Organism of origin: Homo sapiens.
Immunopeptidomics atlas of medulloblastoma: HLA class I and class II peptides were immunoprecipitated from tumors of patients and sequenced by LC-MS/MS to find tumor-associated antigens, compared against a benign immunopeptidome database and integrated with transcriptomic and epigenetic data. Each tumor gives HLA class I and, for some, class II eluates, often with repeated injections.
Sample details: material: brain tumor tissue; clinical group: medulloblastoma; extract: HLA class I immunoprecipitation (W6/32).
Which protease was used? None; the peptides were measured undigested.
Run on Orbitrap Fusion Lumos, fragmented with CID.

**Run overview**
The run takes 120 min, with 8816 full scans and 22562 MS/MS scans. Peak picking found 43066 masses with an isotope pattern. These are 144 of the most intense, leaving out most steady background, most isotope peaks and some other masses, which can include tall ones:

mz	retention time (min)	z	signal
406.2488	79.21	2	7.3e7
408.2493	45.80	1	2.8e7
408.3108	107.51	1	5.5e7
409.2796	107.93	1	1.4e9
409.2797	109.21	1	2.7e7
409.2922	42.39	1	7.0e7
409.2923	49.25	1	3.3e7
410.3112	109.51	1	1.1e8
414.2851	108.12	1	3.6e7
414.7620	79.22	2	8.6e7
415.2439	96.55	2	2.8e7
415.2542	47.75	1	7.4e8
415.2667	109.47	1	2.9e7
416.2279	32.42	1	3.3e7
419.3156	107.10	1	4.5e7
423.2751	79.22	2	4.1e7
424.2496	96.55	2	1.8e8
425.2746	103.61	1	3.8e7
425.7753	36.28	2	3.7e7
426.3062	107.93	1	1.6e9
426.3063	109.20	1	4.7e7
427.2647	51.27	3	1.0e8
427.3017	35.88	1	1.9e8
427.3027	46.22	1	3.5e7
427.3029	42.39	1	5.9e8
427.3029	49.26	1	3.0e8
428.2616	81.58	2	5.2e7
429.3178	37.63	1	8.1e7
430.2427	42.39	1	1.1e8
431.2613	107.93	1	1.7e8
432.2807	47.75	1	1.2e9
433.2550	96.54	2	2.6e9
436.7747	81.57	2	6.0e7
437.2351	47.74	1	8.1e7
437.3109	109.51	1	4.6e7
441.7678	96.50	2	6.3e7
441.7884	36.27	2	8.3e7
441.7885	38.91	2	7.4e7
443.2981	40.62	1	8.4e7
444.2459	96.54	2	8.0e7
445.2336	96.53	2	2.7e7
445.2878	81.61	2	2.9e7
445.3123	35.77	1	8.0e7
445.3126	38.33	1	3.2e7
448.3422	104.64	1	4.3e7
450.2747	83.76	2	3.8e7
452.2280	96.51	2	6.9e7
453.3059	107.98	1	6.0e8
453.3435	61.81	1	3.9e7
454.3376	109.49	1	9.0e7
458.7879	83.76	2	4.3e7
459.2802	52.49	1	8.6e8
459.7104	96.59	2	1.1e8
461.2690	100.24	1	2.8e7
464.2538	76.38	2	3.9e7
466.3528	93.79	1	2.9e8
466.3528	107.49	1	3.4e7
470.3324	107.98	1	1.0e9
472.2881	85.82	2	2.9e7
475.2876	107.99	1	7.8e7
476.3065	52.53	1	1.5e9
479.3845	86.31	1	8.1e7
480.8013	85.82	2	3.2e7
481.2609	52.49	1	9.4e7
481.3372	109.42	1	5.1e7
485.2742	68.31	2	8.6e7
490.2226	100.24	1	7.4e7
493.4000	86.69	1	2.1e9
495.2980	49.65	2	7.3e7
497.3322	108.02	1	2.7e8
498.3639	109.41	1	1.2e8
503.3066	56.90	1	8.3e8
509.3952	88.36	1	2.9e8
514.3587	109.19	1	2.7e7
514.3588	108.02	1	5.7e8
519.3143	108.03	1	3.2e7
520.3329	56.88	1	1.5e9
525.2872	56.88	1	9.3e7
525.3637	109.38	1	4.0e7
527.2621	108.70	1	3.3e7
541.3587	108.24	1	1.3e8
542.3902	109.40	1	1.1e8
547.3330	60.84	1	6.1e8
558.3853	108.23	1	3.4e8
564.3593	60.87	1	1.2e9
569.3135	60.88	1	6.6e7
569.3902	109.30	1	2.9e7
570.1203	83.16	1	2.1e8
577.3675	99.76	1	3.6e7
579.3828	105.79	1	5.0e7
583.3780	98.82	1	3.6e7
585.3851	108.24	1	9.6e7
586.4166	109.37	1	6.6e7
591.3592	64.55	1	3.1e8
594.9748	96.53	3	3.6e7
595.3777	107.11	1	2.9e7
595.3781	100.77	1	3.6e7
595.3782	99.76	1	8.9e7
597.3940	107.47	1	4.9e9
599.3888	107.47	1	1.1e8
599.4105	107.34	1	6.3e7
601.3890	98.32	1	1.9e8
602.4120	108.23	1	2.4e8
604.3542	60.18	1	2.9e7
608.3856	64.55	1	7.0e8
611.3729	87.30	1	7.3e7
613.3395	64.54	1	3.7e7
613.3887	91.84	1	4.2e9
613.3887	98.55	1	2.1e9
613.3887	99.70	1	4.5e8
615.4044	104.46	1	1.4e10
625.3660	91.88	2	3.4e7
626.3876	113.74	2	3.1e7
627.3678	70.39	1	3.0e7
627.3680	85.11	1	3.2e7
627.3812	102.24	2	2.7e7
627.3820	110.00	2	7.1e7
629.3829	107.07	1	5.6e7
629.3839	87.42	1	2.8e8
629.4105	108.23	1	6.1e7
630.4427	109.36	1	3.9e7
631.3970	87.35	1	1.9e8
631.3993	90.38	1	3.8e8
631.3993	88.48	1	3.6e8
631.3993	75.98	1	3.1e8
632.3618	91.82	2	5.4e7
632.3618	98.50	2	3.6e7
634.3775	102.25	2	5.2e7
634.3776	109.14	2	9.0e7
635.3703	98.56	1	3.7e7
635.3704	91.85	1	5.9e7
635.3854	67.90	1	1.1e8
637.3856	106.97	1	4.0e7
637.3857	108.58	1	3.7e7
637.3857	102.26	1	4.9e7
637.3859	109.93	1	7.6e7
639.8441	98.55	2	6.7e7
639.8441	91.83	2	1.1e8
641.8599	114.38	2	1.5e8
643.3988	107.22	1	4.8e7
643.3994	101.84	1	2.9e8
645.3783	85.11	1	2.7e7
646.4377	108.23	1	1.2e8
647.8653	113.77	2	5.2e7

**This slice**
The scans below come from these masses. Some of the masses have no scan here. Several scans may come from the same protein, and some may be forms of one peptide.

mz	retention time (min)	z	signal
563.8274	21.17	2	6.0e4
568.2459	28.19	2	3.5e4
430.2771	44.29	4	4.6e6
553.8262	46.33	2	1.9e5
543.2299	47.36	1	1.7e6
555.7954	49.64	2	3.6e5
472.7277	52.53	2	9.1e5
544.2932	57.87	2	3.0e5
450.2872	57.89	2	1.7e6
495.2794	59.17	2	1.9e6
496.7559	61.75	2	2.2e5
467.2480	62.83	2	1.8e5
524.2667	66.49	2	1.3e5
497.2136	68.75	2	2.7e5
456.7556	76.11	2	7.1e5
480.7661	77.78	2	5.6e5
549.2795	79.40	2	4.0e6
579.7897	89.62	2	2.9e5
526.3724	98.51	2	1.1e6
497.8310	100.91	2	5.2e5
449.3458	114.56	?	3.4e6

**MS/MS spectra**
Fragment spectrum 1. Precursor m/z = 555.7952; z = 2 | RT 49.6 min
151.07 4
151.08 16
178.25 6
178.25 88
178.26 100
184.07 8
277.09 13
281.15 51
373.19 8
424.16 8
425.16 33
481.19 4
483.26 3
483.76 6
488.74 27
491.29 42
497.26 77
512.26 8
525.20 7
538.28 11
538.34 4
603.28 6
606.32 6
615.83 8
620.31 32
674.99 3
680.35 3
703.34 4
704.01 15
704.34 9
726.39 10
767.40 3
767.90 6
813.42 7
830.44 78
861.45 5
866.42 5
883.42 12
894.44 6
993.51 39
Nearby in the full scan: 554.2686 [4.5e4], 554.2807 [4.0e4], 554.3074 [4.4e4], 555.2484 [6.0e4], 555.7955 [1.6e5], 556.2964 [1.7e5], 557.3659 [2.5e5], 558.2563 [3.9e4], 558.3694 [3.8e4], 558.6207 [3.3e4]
Proposed sequence: VKYNDPIYV, probability 99%
Source protein: AP-1 complex subunit beta-1 (AP1B1, Q10567) (or a close relative)
Peak labels:
151.07 4 ?
151.08 16 ?
178.25 6 ?
178.25 88 ?
178.26 100 ?
184.07 8 ?
277.09 13 ?
281.15 51 y2
373.19 8 ?
424.16 8 ?
425.16 33 ?
481.19 4 ?
483.26 3 ?
483.76 6 ?
488.74 27 b8-17(2+)
491.29 42 y4
497.26 77 b8(2+)
512.26 8 ?
525.20 7 ?
538.28 11 ?
538.34 4 ?
603.28 6 b5-17
606.32 6 y5
615.83 8 ?
620.31 32 b5
674.99 3 ?
680.35 3 ?
703.34 4 y6-17
704.01 15 ?
704.34 9 ?
726.39 10 ?
767.40 3 ?
767.90 6 ?
813.42 7 b7-17
830.44 78 b7
861.45 5 ?
866.42 5 ?
883.42 12 y7
894.44 6 ?
993.51 39 b8

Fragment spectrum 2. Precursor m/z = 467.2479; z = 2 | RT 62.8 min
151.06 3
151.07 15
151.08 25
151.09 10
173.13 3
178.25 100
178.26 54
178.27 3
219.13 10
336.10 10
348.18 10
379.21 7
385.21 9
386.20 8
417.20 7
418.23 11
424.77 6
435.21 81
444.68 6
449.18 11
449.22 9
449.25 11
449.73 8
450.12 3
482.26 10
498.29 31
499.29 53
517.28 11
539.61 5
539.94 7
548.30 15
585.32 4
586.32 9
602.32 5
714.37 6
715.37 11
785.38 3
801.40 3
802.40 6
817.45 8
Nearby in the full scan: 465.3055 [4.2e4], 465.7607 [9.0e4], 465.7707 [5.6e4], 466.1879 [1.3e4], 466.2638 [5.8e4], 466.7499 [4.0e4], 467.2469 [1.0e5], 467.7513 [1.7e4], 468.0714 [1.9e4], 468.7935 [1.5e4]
Proposed sequence: SLANLSESL, probability 90%; or QKEISESL, probability 10%
Source protein: Nuclear receptor subfamily 2 group C member 2 (NR2C2, P49116)
Peak labels for the first candidate:
151.06 3 ?
151.07 15 ?
151.08 25 ?
151.09 10 ?
173.13 3 a2
178.25 100 ?
178.26 54 ?
178.27 3 ?
219.13 10 y2
336.10 10 ?
348.18 10 y3
379.21 7 ?
385.21 9 ?
386.20 8 b4
417.20 7 y4-18
418.23 11 ?
424.77 6 ?
435.21 81 y4
444.68 6 ?
449.18 11 ?
449.22 9 ?
449.25 11 ?
449.73 8 ?
450.12 3 ?
482.26 10 b5-17
498.29 31 ?
499.29 53 b5
517.28 11 ?
539.61 5 ?
539.94 7 ?
548.30 15 y5
585.32 4 ?
586.32 9 b6
602.32 5 ?
714.37 6 ?
715.37 11 b7
785.38 3 b8-17
801.40 3 ?
802.40 6 b8
817.45 8 ?

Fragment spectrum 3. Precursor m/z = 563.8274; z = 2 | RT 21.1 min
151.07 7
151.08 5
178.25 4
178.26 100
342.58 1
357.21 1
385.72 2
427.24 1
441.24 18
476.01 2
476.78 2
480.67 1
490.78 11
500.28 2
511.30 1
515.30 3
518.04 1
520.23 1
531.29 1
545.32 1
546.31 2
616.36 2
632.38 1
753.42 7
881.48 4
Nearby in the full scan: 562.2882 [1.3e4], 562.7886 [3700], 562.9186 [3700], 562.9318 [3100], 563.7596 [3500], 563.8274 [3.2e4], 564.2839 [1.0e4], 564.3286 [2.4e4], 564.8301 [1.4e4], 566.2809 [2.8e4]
Proposed sequence: RLFQAHQVK, probability 99%
Source protein: MRN complex-interacting protein (MRNIP, Q6NTE8)
Peak labels:
151.07 7 ?
151.08 5 ?
178.25 4 ?
178.26 100 ?
342.58 1 ?
357.21 1 y3-17
385.72 2 ?
427.24 1 ?
441.24 18 b7(2+)
476.01 2 ?
476.78 2 ?
480.67 1 ?
490.78 11 b8(2+)
500.28 2 ?
511.30 1 y4
515.30 3 ?
518.04 1 ?
520.23 1 ?
531.29 1 ?
545.32 1 b4
546.31 2 ?
616.36 2 b5
632.38 1 ?
753.42 7 b6
881.48 4 b7

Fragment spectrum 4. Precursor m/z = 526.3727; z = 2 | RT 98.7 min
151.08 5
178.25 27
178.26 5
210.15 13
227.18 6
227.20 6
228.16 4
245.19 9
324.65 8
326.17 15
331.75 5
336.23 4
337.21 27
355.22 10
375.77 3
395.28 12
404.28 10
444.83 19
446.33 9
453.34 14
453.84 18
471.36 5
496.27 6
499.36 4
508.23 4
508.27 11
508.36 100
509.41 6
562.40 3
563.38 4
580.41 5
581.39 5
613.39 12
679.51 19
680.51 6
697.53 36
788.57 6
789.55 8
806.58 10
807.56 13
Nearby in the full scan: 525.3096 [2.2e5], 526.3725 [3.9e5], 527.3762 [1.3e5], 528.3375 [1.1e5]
Proposed sequence: no confident match

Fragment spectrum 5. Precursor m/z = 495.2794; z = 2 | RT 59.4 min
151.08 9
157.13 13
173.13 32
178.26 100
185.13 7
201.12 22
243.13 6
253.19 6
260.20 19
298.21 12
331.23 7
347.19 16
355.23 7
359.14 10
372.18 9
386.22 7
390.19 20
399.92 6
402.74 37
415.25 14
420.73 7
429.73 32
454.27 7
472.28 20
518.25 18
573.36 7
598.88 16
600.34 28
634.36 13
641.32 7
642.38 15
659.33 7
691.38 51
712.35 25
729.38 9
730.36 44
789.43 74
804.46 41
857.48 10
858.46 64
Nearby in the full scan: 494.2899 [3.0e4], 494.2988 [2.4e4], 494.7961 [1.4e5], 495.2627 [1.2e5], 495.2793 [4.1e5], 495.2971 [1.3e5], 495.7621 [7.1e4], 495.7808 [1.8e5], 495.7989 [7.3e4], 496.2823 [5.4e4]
Proposed sequence: SLSEELAKL, probability 99%
Source protein: Kinesin heavy chain isoform 5C (KIF5C, O60282)
Peak labels:
151.08 9 ?
157.13 13 ?
173.13 32 a2
178.26 100 ?
185.13 7 ?
201.12 22 b2
243.13 6 internal EL
253.19 6 ?
260.20 19 y2
298.21 12 ?
331.23 7 y3
347.19 16 ?
355.23 7 ?
359.14 10 ?
372.18 9 internal EEL
386.22 7 y7-18(2+)
390.19 20 ?
399.92 6 ?
402.74 37 ?
415.25 14 ?
420.73 7 b8-18(2+)
429.73 32 b8(2+)
454.27 7 ?
472.28 20 ?
518.25 18 ?
573.36 7 y5
598.88 16 ?
600.34 28 ?
634.36 13 ?
641.32 7 b6-18
642.38 15 ?
659.33 7 b6
691.38 51 ?
712.35 25 b7-18
729.38 9 ?
730.36 44 b7
789.43 74 y7
804.46 41 ?
857.48 10 ?
858.46 64 b8
Likely co-fragmented peptide: ALSSLQEEL (2+, m/z 495.26): 185.13: b2; 390.19: y3; 472.28: b5; 518.25: y4; 600.34: b6; 729.38: b7

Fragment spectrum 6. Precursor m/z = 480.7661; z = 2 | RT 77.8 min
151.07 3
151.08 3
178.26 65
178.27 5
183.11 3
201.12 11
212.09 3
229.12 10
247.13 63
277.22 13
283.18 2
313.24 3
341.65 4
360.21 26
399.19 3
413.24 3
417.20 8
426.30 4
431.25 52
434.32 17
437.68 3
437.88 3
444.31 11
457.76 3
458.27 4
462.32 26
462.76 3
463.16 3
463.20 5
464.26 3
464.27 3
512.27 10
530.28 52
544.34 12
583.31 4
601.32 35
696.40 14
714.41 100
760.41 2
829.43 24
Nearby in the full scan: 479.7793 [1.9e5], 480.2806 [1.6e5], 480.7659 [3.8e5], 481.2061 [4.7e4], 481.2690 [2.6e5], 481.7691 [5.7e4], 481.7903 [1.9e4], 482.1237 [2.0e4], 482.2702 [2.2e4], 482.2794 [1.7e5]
Proposed sequence: SLSEIAIDL, probability 99%
Source protein: FERM domain-containing protein 4A (FRMD4A, Q9P2Q2)
Peak labels:
151.07 3 ?
151.08 3 ?
178.26 65 ?
178.27 5 ?
183.11 3 b2-18
201.12 11 b2
212.09 3 ?
229.12 10 y2-18
247.13 63 y2
277.22 13 ?
283.18 2 ?
313.24 3 ?
341.65 4 ?
360.21 26 y3
399.19 3 b4-18
413.24 3 y4-18
417.20 8 b4
426.30 4 ?
431.25 52 y4
434.32 17 ?
437.68 3 ?
437.88 3 ?
444.31 11 ?
457.76 3 ?
458.27 4 ?
462.32 26 ?
462.76 3 ?
463.16 3 ?
463.20 5 ?
464.26 3 ?
464.27 3 ?
512.27 10 b5-18
530.28 52 b5
544.34 12 y5
583.31 4 b6-18
601.32 35 b6
696.40 14 b7-18
714.41 100 b7
760.41 2 y7
829.43 24 b8

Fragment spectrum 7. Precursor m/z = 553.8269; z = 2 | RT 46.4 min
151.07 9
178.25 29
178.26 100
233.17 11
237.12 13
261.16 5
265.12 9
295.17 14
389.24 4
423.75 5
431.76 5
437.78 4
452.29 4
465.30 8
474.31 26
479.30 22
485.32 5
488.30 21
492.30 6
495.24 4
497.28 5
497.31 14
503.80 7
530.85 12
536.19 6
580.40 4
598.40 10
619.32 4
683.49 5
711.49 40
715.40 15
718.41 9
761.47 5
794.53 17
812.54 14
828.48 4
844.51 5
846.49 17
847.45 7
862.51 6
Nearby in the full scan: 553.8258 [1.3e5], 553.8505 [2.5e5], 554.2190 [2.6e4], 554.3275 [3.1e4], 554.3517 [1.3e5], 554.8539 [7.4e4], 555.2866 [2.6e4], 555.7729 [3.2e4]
Proposed sequence: FLSKIEEKL, probability 90%
Source protein: DNA-dependent protein kinase catalytic subunit (PRKDC, P78527)
Peak labels:
151.07 9 ?
178.25 29 ?
178.26 100 ?
233.17 11 a2
237.12 13 ?
261.16 5 b2
265.12 9 ?
295.17 14 ?
389.24 4 y3
423.75 5 y7(2+)
431.76 5 ?
437.78 4 ?
452.29 4 ?
465.30 8 ?
474.31 26 ?
479.30 22 ?
485.32 5 ?
488.30 21 ?
492.30 6 ?
495.24 4 ?
497.28 5 ?
497.31 14 ?
503.80 7 ?
530.85 12 ?
536.19 6 ?
580.40 4 ?
598.40 10 ?
619.32 4 ?
683.49 5 ?
711.49 40 ?
715.40 15 ?
718.41 9 b6
761.47 5 ?
794.53 17 ?
812.54 14 ?
828.48 4 y7-18
844.51 5 ?
846.49 17 y7
847.45 7 b7
862.51 6 ?

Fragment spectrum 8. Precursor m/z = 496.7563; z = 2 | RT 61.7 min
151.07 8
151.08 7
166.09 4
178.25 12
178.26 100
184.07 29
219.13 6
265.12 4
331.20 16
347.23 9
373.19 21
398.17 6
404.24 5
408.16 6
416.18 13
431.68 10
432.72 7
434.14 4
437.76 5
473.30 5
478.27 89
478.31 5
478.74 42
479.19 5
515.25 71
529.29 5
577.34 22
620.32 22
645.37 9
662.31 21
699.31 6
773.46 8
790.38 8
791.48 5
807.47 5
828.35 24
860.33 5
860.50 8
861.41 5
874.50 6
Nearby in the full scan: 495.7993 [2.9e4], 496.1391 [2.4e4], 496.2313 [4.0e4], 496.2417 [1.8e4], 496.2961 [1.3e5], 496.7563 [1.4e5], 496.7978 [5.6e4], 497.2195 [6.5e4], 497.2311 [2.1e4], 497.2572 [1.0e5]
Proposed sequence: GQTEVFQAL, probability 99%
Source protein: THO complex subunit 6 (THOC6, Q86W42)
Peak labels:
151.07 8 ?
151.08 7 ?
166.09 4 ?
178.25 12 ?
178.26 100 ?
184.07 29 ?
219.13 6 ?
265.12 4 ?
331.20 16 y3
347.23 9 ?
373.19 21 ?
398.17 6 b4-18
404.24 5 ?
408.16 6 ?
416.18 13 b4
431.68 10 ?
432.72 7 ?
434.14 4 ?
437.76 5 ?
473.30 5 ?
478.27 89 y4
478.31 5 ?
478.74 42 ?
479.19 5 ?
515.25 71 b5
529.29 5 ?
577.34 22 y5
620.32 22 ?
645.37 9 ?
662.31 21 b6
699.31 6 ?
773.46 8 ?
790.38 8 b7
791.48 5 ?
807.47 5 ?
828.35 24 ?
860.33 5 ?
860.50 8 ?
861.41 5 b8
874.50 6 ?

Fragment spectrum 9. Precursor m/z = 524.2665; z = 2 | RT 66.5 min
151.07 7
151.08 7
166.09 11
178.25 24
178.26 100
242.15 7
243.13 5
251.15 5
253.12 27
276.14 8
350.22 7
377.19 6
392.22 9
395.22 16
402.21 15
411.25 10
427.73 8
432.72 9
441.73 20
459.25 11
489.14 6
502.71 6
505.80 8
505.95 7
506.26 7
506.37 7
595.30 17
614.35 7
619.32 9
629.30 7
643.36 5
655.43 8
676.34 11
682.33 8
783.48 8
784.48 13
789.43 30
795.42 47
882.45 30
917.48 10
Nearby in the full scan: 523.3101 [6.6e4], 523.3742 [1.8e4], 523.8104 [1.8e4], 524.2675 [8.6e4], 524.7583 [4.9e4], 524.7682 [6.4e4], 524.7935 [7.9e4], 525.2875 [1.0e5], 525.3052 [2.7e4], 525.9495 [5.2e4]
Proposed sequence: GYRAFSLSF, probability 99%
Source protein: THO complex subunit 6 (THOC6, Q86W42)
Peak labels:
151.07 7 ?
151.08 7 ?
166.09 11 y1
178.25 24 ?
178.26 100 ?
242.15 7 ?
243.13 5 ?
251.15 5 ?
253.12 27 y2
276.14 8 ?
350.22 7 ?
377.19 6 b3
392.22 9 ?
395.22 16 ?
402.21 15 ?
411.25 10 ?
427.73 8 ?
432.72 9 b8-18(2+)
441.73 20 b8(2+)
459.25 11 ?
489.14 6 ?
502.71 6 ?
505.80 8 ?
505.95 7 ?
506.26 7 ?
506.37 7 ?
595.30 17 b5
614.35 7 ?
619.32 9 ?
629.30 7 ?
643.36 5 ?
655.43 8 ?
676.34 11 ?
682.33 8 b6
783.48 8 ?
784.48 13 ?
789.43 30 ?
795.42 47 b7
882.45 30 b8
917.48 10 ?

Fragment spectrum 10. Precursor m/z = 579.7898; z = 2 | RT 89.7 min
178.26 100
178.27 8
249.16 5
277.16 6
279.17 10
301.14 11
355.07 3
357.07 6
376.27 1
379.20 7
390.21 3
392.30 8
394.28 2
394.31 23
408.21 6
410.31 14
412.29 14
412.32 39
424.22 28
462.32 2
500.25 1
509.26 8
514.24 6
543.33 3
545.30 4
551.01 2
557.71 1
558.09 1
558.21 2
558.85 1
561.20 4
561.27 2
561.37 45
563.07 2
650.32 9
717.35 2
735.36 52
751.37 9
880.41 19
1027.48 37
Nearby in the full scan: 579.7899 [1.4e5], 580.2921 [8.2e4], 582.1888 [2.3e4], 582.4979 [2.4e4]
Proposed sequence: YLFPETEFI, probability 99%
Source protein: T-box transcription factor TBX3 (TBX3, O15119)
Peak labels:
178.26 100 ?
178.27 8 ?
249.16 5 a2
277.16 6 b2
279.17 10 y2
301.14 11 ?
355.07 3 ?
357.07 6 ?
376.27 1 ?
379.20 7 ?
390.21 3 y3-18
392.30 8 ?
394.28 2 ?
394.31 23 ?
408.21 6 y3
410.31 14 ?
412.29 14 ?
412.32 39 ?
424.22 28 b3
462.32 2 ?
500.25 1 ?
509.26 8 y4
514.24 6 ?
543.33 3 ?
545.30 4 ?
551.01 2 ?
557.71 1 ?
558.09 1 ?
558.21 2 ?
558.85 1 ?
561.20 4 ?
561.27 2 ?
561.37 45 ?
563.07 2 ?
650.32 9 b5
717.35 2 y6-18
735.36 52 y6
751.37 9 b6
880.41 19 b7
1027.48 37 b8

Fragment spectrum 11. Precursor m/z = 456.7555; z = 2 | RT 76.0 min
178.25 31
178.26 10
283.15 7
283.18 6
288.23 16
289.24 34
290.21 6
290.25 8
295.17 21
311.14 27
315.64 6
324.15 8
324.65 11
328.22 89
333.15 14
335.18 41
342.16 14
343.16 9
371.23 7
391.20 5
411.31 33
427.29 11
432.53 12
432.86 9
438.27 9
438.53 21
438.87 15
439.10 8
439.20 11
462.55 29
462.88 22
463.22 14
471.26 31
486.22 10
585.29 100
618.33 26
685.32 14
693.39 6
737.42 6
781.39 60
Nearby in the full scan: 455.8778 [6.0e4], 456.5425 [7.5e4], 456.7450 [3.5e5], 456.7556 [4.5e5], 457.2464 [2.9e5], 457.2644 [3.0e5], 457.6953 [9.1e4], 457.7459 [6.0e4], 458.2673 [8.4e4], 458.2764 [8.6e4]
Proposed sequence: VDEAAVPVL, probability 35%; or DEIQVPVL, probability 35%
Peak labels for the first candidate:
178.25 31 ?
178.26 10 ?
283.15 7 ?
283.18 6 ?
288.23 16 ?
289.24 34 ?
290.21 6 ?
290.25 8 ?
295.17 21 ?
311.14 27 ?
315.64 6 ?
324.15 8 ?
324.65 11 ?
328.22 89 y3
333.15 14 ?
335.18 41 ?
342.16 14 ?
343.16 9 ?
371.23 7 ?
391.20 5 ?
411.31 33 ?
427.29 11 y4
432.53 12 ?
432.86 9 ?
438.27 9 ?
438.53 21 ?
438.87 15 ?
439.10 8 ?
439.20 11 ?
462.55 29 ?
462.88 22 ?
463.22 14 ?
471.26 31 ?
486.22 10 b5
585.29 100 b6
618.33 26 ?
685.32 14 ?
693.39 6 ?
737.42 6 ?
781.39 60 ?

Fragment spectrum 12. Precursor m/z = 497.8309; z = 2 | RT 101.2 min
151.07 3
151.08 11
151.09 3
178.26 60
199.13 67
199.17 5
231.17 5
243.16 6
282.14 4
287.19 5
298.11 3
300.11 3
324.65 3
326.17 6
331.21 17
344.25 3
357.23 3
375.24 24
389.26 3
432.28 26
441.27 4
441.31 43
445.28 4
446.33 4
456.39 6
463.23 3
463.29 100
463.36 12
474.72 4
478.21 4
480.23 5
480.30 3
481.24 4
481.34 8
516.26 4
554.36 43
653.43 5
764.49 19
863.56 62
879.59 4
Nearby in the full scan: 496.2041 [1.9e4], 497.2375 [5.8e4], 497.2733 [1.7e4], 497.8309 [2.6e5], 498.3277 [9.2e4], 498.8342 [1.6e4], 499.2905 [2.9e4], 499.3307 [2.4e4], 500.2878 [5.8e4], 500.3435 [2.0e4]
Proposed sequence: VILDLPLVI, probability 99%
Source protein: Thioredoxin-interacting protein (TXNIP, Q9H3M7)
Peak labels:
151.07 3 ?
151.08 11 ?
151.09 3 ?
178.26 60 ?
199.13 67 ?
199.17 5 ?
231.17 5 y2
243.16 6 ?
282.14 4 ?
287.19 5 ?
298.11 3 ?
300.11 3 ?
324.65 3 ?
326.17 6 internal DLP
331.21 17 ?
344.25 3 y3
357.23 3 ?
375.24 24 ?
389.26 3 ?
432.28 26 ?
441.27 4 b4
441.31 43 y4
445.28 4 ?
446.33 4 ?
456.39 6 ?
463.23 3 ?
463.29 100 ?
463.36 12 ?
474.72 4 ?
478.21 4 ?
480.23 5 ?
480.30 3 ?
481.24 4 ?
481.34 8 ?
516.26 4 ?
554.36 43 b5
653.43 5 ?
764.49 19 b7
863.56 62 b8
879.59 4 ?

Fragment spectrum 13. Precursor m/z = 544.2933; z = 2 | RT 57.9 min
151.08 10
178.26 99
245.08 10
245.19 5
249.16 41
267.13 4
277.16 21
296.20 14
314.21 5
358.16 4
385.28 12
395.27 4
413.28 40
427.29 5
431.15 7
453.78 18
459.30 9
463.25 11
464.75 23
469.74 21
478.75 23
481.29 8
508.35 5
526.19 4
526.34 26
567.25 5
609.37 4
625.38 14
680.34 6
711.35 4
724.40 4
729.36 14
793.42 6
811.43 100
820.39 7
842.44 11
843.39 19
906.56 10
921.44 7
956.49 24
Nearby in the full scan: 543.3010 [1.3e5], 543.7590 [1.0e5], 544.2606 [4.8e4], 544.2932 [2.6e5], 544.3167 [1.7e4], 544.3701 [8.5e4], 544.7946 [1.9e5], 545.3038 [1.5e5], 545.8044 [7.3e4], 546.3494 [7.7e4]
Proposed sequence: YLSDNHILI, probability 99%
Source protein: CD302 antigen (CD302, Q8IX05)
Peak labels:
151.08 10 ?
178.26 99 ?
245.08 10 ?
245.19 5 y2
249.16 41 a2
267.13 4 ?
277.16 21 b2
296.20 14 ?
314.21 5 ?
358.16 4 ?
385.28 12 ?
395.27 4 ?
413.28 40 ?
427.29 5 ?
431.15 7 ?
453.78 18 ?
459.30 9 ?
463.25 11 ?
464.75 23 ?
469.74 21 b8-18(2+)
478.75 23 b8(2+)
481.29 8 ?
508.35 5 ?
526.19 4 ?
526.34 26 ?
567.25 5 ?
609.37 4 y5
625.38 14 ?
680.34 6 ?
711.35 4 ?
724.40 4 y6
729.36 14 ?
793.42 6 y7-18
811.43 100 y7
820.39 7 ?
842.44 11 ?
843.39 19 b7
906.56 10 ?
921.44 7 ?
956.49 24 b8

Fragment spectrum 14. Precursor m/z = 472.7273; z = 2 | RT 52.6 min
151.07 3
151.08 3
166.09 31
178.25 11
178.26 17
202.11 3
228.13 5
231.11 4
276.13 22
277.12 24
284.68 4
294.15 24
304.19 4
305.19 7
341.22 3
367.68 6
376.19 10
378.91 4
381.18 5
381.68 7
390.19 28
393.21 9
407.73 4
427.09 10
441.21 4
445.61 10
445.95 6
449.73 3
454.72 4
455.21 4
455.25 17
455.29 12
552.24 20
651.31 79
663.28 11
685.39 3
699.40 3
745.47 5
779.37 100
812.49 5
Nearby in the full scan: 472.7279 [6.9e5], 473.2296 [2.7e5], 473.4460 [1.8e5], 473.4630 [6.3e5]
Proposed sequence: DEHGLVQF, probability 75%
Source protein: Alpha-2-macroglobulin (A2M, P01023), if the peptide is right
Peak labels:
151.07 3 ?
151.08 3 ?
166.09 31 y1
178.25 11 ?
178.26 17 ?
202.11 3 ?
228.13 5 internal VQ
231.11 4 ?
276.13 22 y2-18
277.12 24 y2-17
284.68 4 ?
294.15 24 y2
304.19 4 ?
305.19 7 ?
341.22 3 internal LVQ
367.68 6 ?
376.19 10 y3-17
378.91 4 ?
381.18 5 b7-18(2+)
381.68 7 b7-17(2+)
390.19 28 b7(2+)
393.21 9 y3
407.73 4 ?
427.09 10 ?
441.21 4 ?
445.61 10 ?
445.95 6 ?
449.73 3 ?
454.72 4 ?
455.21 4 ?
455.25 17 ?
455.29 12 ?
552.24 20 b5
651.31 79 b6
663.28 11 ?
685.39 3 ?
699.40 3 ?
745.47 5 ?
779.37 100 b7
812.49 5 ?

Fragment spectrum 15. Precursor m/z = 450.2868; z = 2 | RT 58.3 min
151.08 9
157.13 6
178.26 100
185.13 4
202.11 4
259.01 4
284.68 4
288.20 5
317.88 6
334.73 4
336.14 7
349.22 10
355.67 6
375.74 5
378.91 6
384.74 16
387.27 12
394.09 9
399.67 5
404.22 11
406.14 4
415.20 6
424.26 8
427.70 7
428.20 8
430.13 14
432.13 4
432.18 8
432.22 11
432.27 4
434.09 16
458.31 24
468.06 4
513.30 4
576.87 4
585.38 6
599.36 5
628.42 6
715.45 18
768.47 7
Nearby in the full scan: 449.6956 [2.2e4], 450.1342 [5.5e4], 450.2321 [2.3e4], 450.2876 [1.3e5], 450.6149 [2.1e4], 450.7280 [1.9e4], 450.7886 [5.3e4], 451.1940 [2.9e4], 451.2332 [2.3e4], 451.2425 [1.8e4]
Proposed sequence: ALSGLAVRL, probability 95%
Source protein: Small integral membrane protein 10 (SMIM10, Q96HG1) (or a close relative)
Peak labels:
151.08 9 ?
157.13 6 a2
178.26 100 ?
185.13 4 b2
202.11 4 ?
259.01 4 ?
284.68 4 ?
288.20 5 y2
317.88 6 ?
334.73 4 ?
336.14 7 ?
349.22 10 y7-18(2+)
355.67 6 ?
375.74 5 b8-18(2+)
378.91 6 ?
384.74 16 b8(2+)
387.27 12 y3
394.09 9 ?
399.67 5 ?
404.22 11 ?
406.14 4 ?
415.20 6 ?
424.26 8 b5-18
427.70 7 ?
428.20 8 ?
430.13 14 ?
432.13 4 ?
432.18 8 ?
432.22 11 ?
432.27 4 ?
434.09 16 ?
458.31 24 y4
468.06 4 ?
513.30 4 b6
576.87 4 ?
585.38 6 ?
599.36 5 ?
628.42 6 y6
715.45 18 y7
768.47 7 b8

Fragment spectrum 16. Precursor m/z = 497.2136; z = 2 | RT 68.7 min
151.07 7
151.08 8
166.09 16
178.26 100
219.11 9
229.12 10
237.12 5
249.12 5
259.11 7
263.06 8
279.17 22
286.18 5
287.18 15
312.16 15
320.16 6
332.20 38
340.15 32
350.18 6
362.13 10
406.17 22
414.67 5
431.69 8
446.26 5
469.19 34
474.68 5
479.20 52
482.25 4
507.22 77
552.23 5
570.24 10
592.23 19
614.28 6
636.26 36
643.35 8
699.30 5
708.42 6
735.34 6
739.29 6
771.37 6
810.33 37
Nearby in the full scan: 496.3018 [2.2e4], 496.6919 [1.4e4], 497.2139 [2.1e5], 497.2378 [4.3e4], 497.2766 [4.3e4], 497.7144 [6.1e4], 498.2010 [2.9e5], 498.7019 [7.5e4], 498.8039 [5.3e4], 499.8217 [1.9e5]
Proposed sequence: FLDCFMAF, probability 90%
Source protein: 24-hydroxycholesterol 7-alpha-hydroxylase (CYP39A1, Q9NYL5)
Peak labels:
151.07 7 ?
151.08 8 ?
166.09 16 y1
178.26 100 ?
219.11 9 y2-18
229.12 10 ?
237.12 5 y2
249.12 5 ?
259.11 7 ?
263.06 8 ?
279.17 22 ?
286.18 5 ?
287.18 15 ?
312.16 15 ?
320.16 6 ?
332.20 38 ?
340.15 32 ?
350.18 6 ?
362.13 10 ?
406.17 22 ?
414.67 5 ?
431.69 8 ?
446.26 5 ?
469.19 34 ?
474.68 5 ?
479.20 52 b4
482.25 4 ?
507.22 77 ?
552.23 5 ?
570.24 10 ?
592.23 19 ?
614.28 6 ?
636.26 36 ?
643.35 8 ?
699.30 5 ?
708.42 6 ?
735.34 6 ?
739.29 6 b6-18
771.37 6 ?
810.33 37 b7-18

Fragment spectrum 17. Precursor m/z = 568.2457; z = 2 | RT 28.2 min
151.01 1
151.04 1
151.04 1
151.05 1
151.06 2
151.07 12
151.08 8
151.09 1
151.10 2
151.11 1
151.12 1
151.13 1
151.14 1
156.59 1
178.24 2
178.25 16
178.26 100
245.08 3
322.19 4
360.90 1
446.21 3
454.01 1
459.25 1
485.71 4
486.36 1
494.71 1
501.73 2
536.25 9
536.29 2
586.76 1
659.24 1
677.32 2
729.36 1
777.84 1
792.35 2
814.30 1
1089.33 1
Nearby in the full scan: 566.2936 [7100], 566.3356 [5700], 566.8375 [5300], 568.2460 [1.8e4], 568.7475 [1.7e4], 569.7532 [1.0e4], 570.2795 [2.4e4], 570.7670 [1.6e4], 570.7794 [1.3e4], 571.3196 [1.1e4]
Proposed sequence: DEVDM(ox)AHRF, probability 90%
Source protein: ADP-ribosylhydrolase ARH3 (ADPRS, Q9NX46)
Peak labels:
151.01 1 ?
151.04 1 ?
151.04 1 ?
151.05 1 ?
151.06 2 ?
151.07 12 ?
151.08 8 ?
151.09 1 ?
151.10 2 ?
151.11 1 ?
151.12 1 ?
151.13 1 ?
151.14 1 ?
156.59 1 ?
178.24 2 ?
178.25 16 ?
178.26 100 ?
245.08 3 b2
322.19 4 y2
360.90 1 ?
446.21 3 y7(2+)
454.01 1 ?
459.25 1 y3
485.71 4 b8(2+)
486.36 1 ?
494.71 1 ?
501.73 2 y8-18(2+)
536.25 9 precursor-64(2+)
536.29 2 ?
586.76 1 ?
659.24 1 b6-18
677.32 2 y5
729.36 1 ?
777.84 1 ?
792.35 2 y6
814.30 1 b7
1089.33 1 ?

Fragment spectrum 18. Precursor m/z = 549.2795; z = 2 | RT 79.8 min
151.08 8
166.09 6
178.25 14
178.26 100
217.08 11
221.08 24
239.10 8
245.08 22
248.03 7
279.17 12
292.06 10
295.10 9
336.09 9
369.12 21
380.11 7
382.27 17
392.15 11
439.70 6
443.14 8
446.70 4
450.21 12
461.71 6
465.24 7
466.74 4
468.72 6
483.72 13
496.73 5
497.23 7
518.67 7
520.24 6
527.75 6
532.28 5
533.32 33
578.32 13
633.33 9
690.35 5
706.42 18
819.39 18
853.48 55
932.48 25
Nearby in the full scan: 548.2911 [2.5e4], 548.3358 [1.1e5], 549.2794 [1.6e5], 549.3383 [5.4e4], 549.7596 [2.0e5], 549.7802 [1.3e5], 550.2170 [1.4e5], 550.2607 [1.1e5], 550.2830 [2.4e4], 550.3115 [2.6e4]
Proposed sequence: DEFKIGELF, probability 99%
Source protein: DNA-dependent protein kinase catalytic subunit (PRKDC, P78527)
Peak labels:
151.08 8 ?
166.09 6 y1
178.25 14 ?
178.26 100 ?
217.08 11 a2
221.08 24 ?
239.10 8 ?
245.08 22 b2
248.03 7 ?
279.17 12 y2
292.06 10 ?
295.10 9 ?
336.09 9 ?
369.12 21 ?
380.11 7 ?
382.27 17 ?
392.15 11 b3
439.70 6 ?
443.14 8 ?
446.70 4 ?
450.21 12 ?
461.71 6 ?
465.24 7 y4
466.74 4 b8(2+)
468.72 6 ?
483.72 13 ?
496.73 5 ?
497.23 7 ?
518.67 7 ?
520.24 6 b4
527.75 6 ?
532.28 5 ?
533.32 33 ?
578.32 13 y5
633.33 9 b5
690.35 5 b6
706.42 18 y6
819.39 18 b7
853.48 55 y7
932.48 25 b8

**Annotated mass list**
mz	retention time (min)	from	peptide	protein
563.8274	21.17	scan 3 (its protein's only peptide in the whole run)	RLFQAHQVK	MRNIP (rests on one peptide)
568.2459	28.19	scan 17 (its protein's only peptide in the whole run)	DEVDM(ox)AHRF	ADPRS (rests on one peptide)
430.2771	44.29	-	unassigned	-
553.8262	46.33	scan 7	FLSKIEEKL	PRKDC
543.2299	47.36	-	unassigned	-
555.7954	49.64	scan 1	VKYNDPIYV	AP1B1 (or a close relative)
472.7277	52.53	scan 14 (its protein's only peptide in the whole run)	DEHGLVQF (uncertain)	A2M, if the peptide is right (rests on one peptide)
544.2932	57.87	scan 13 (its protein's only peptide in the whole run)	YLSDNHILI	CD302 (rests on one peptide)
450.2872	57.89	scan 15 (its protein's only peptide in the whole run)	ALSGLAVRL	SMIM10 (or a close relative) (rests on one peptide)
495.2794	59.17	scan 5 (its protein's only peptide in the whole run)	SLSEELAKL	KIF5C (rests on one peptide)
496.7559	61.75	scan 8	GQTEVFQAL	THOC6
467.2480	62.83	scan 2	SLANLSESL	NR2C2
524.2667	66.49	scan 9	GYRAFSLSF	THOC6
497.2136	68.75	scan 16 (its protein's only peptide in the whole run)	FLDCFMAF	CYP39A1 (rests on one peptide)
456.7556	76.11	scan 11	VDEAAVPVL (only a guess)	-
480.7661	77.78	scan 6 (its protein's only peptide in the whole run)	SLSEIAIDL	FRMD4A (rests on one peptide)
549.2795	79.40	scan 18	DEFKIGELF	PRKDC
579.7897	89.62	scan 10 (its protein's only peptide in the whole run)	YLFPETEFI	TBX3 (rests on one peptide)
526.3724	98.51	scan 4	unassigned	-
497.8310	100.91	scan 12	VILDLPLVI	TXNIP
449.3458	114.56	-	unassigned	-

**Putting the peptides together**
- Scans 7 and 18: 2 peptides of DNA-dependent protein kinase catalytic subunit (PRKDC, P78527). These scans cover residues 145-153 and 3189-3197 of its 4128 residues.
- Scans 8 and 9: 2 peptides of THO complex subunit 6 (THOC6, Q86W42). These scans cover residues 12-20 and 333-341 of its 341 residues.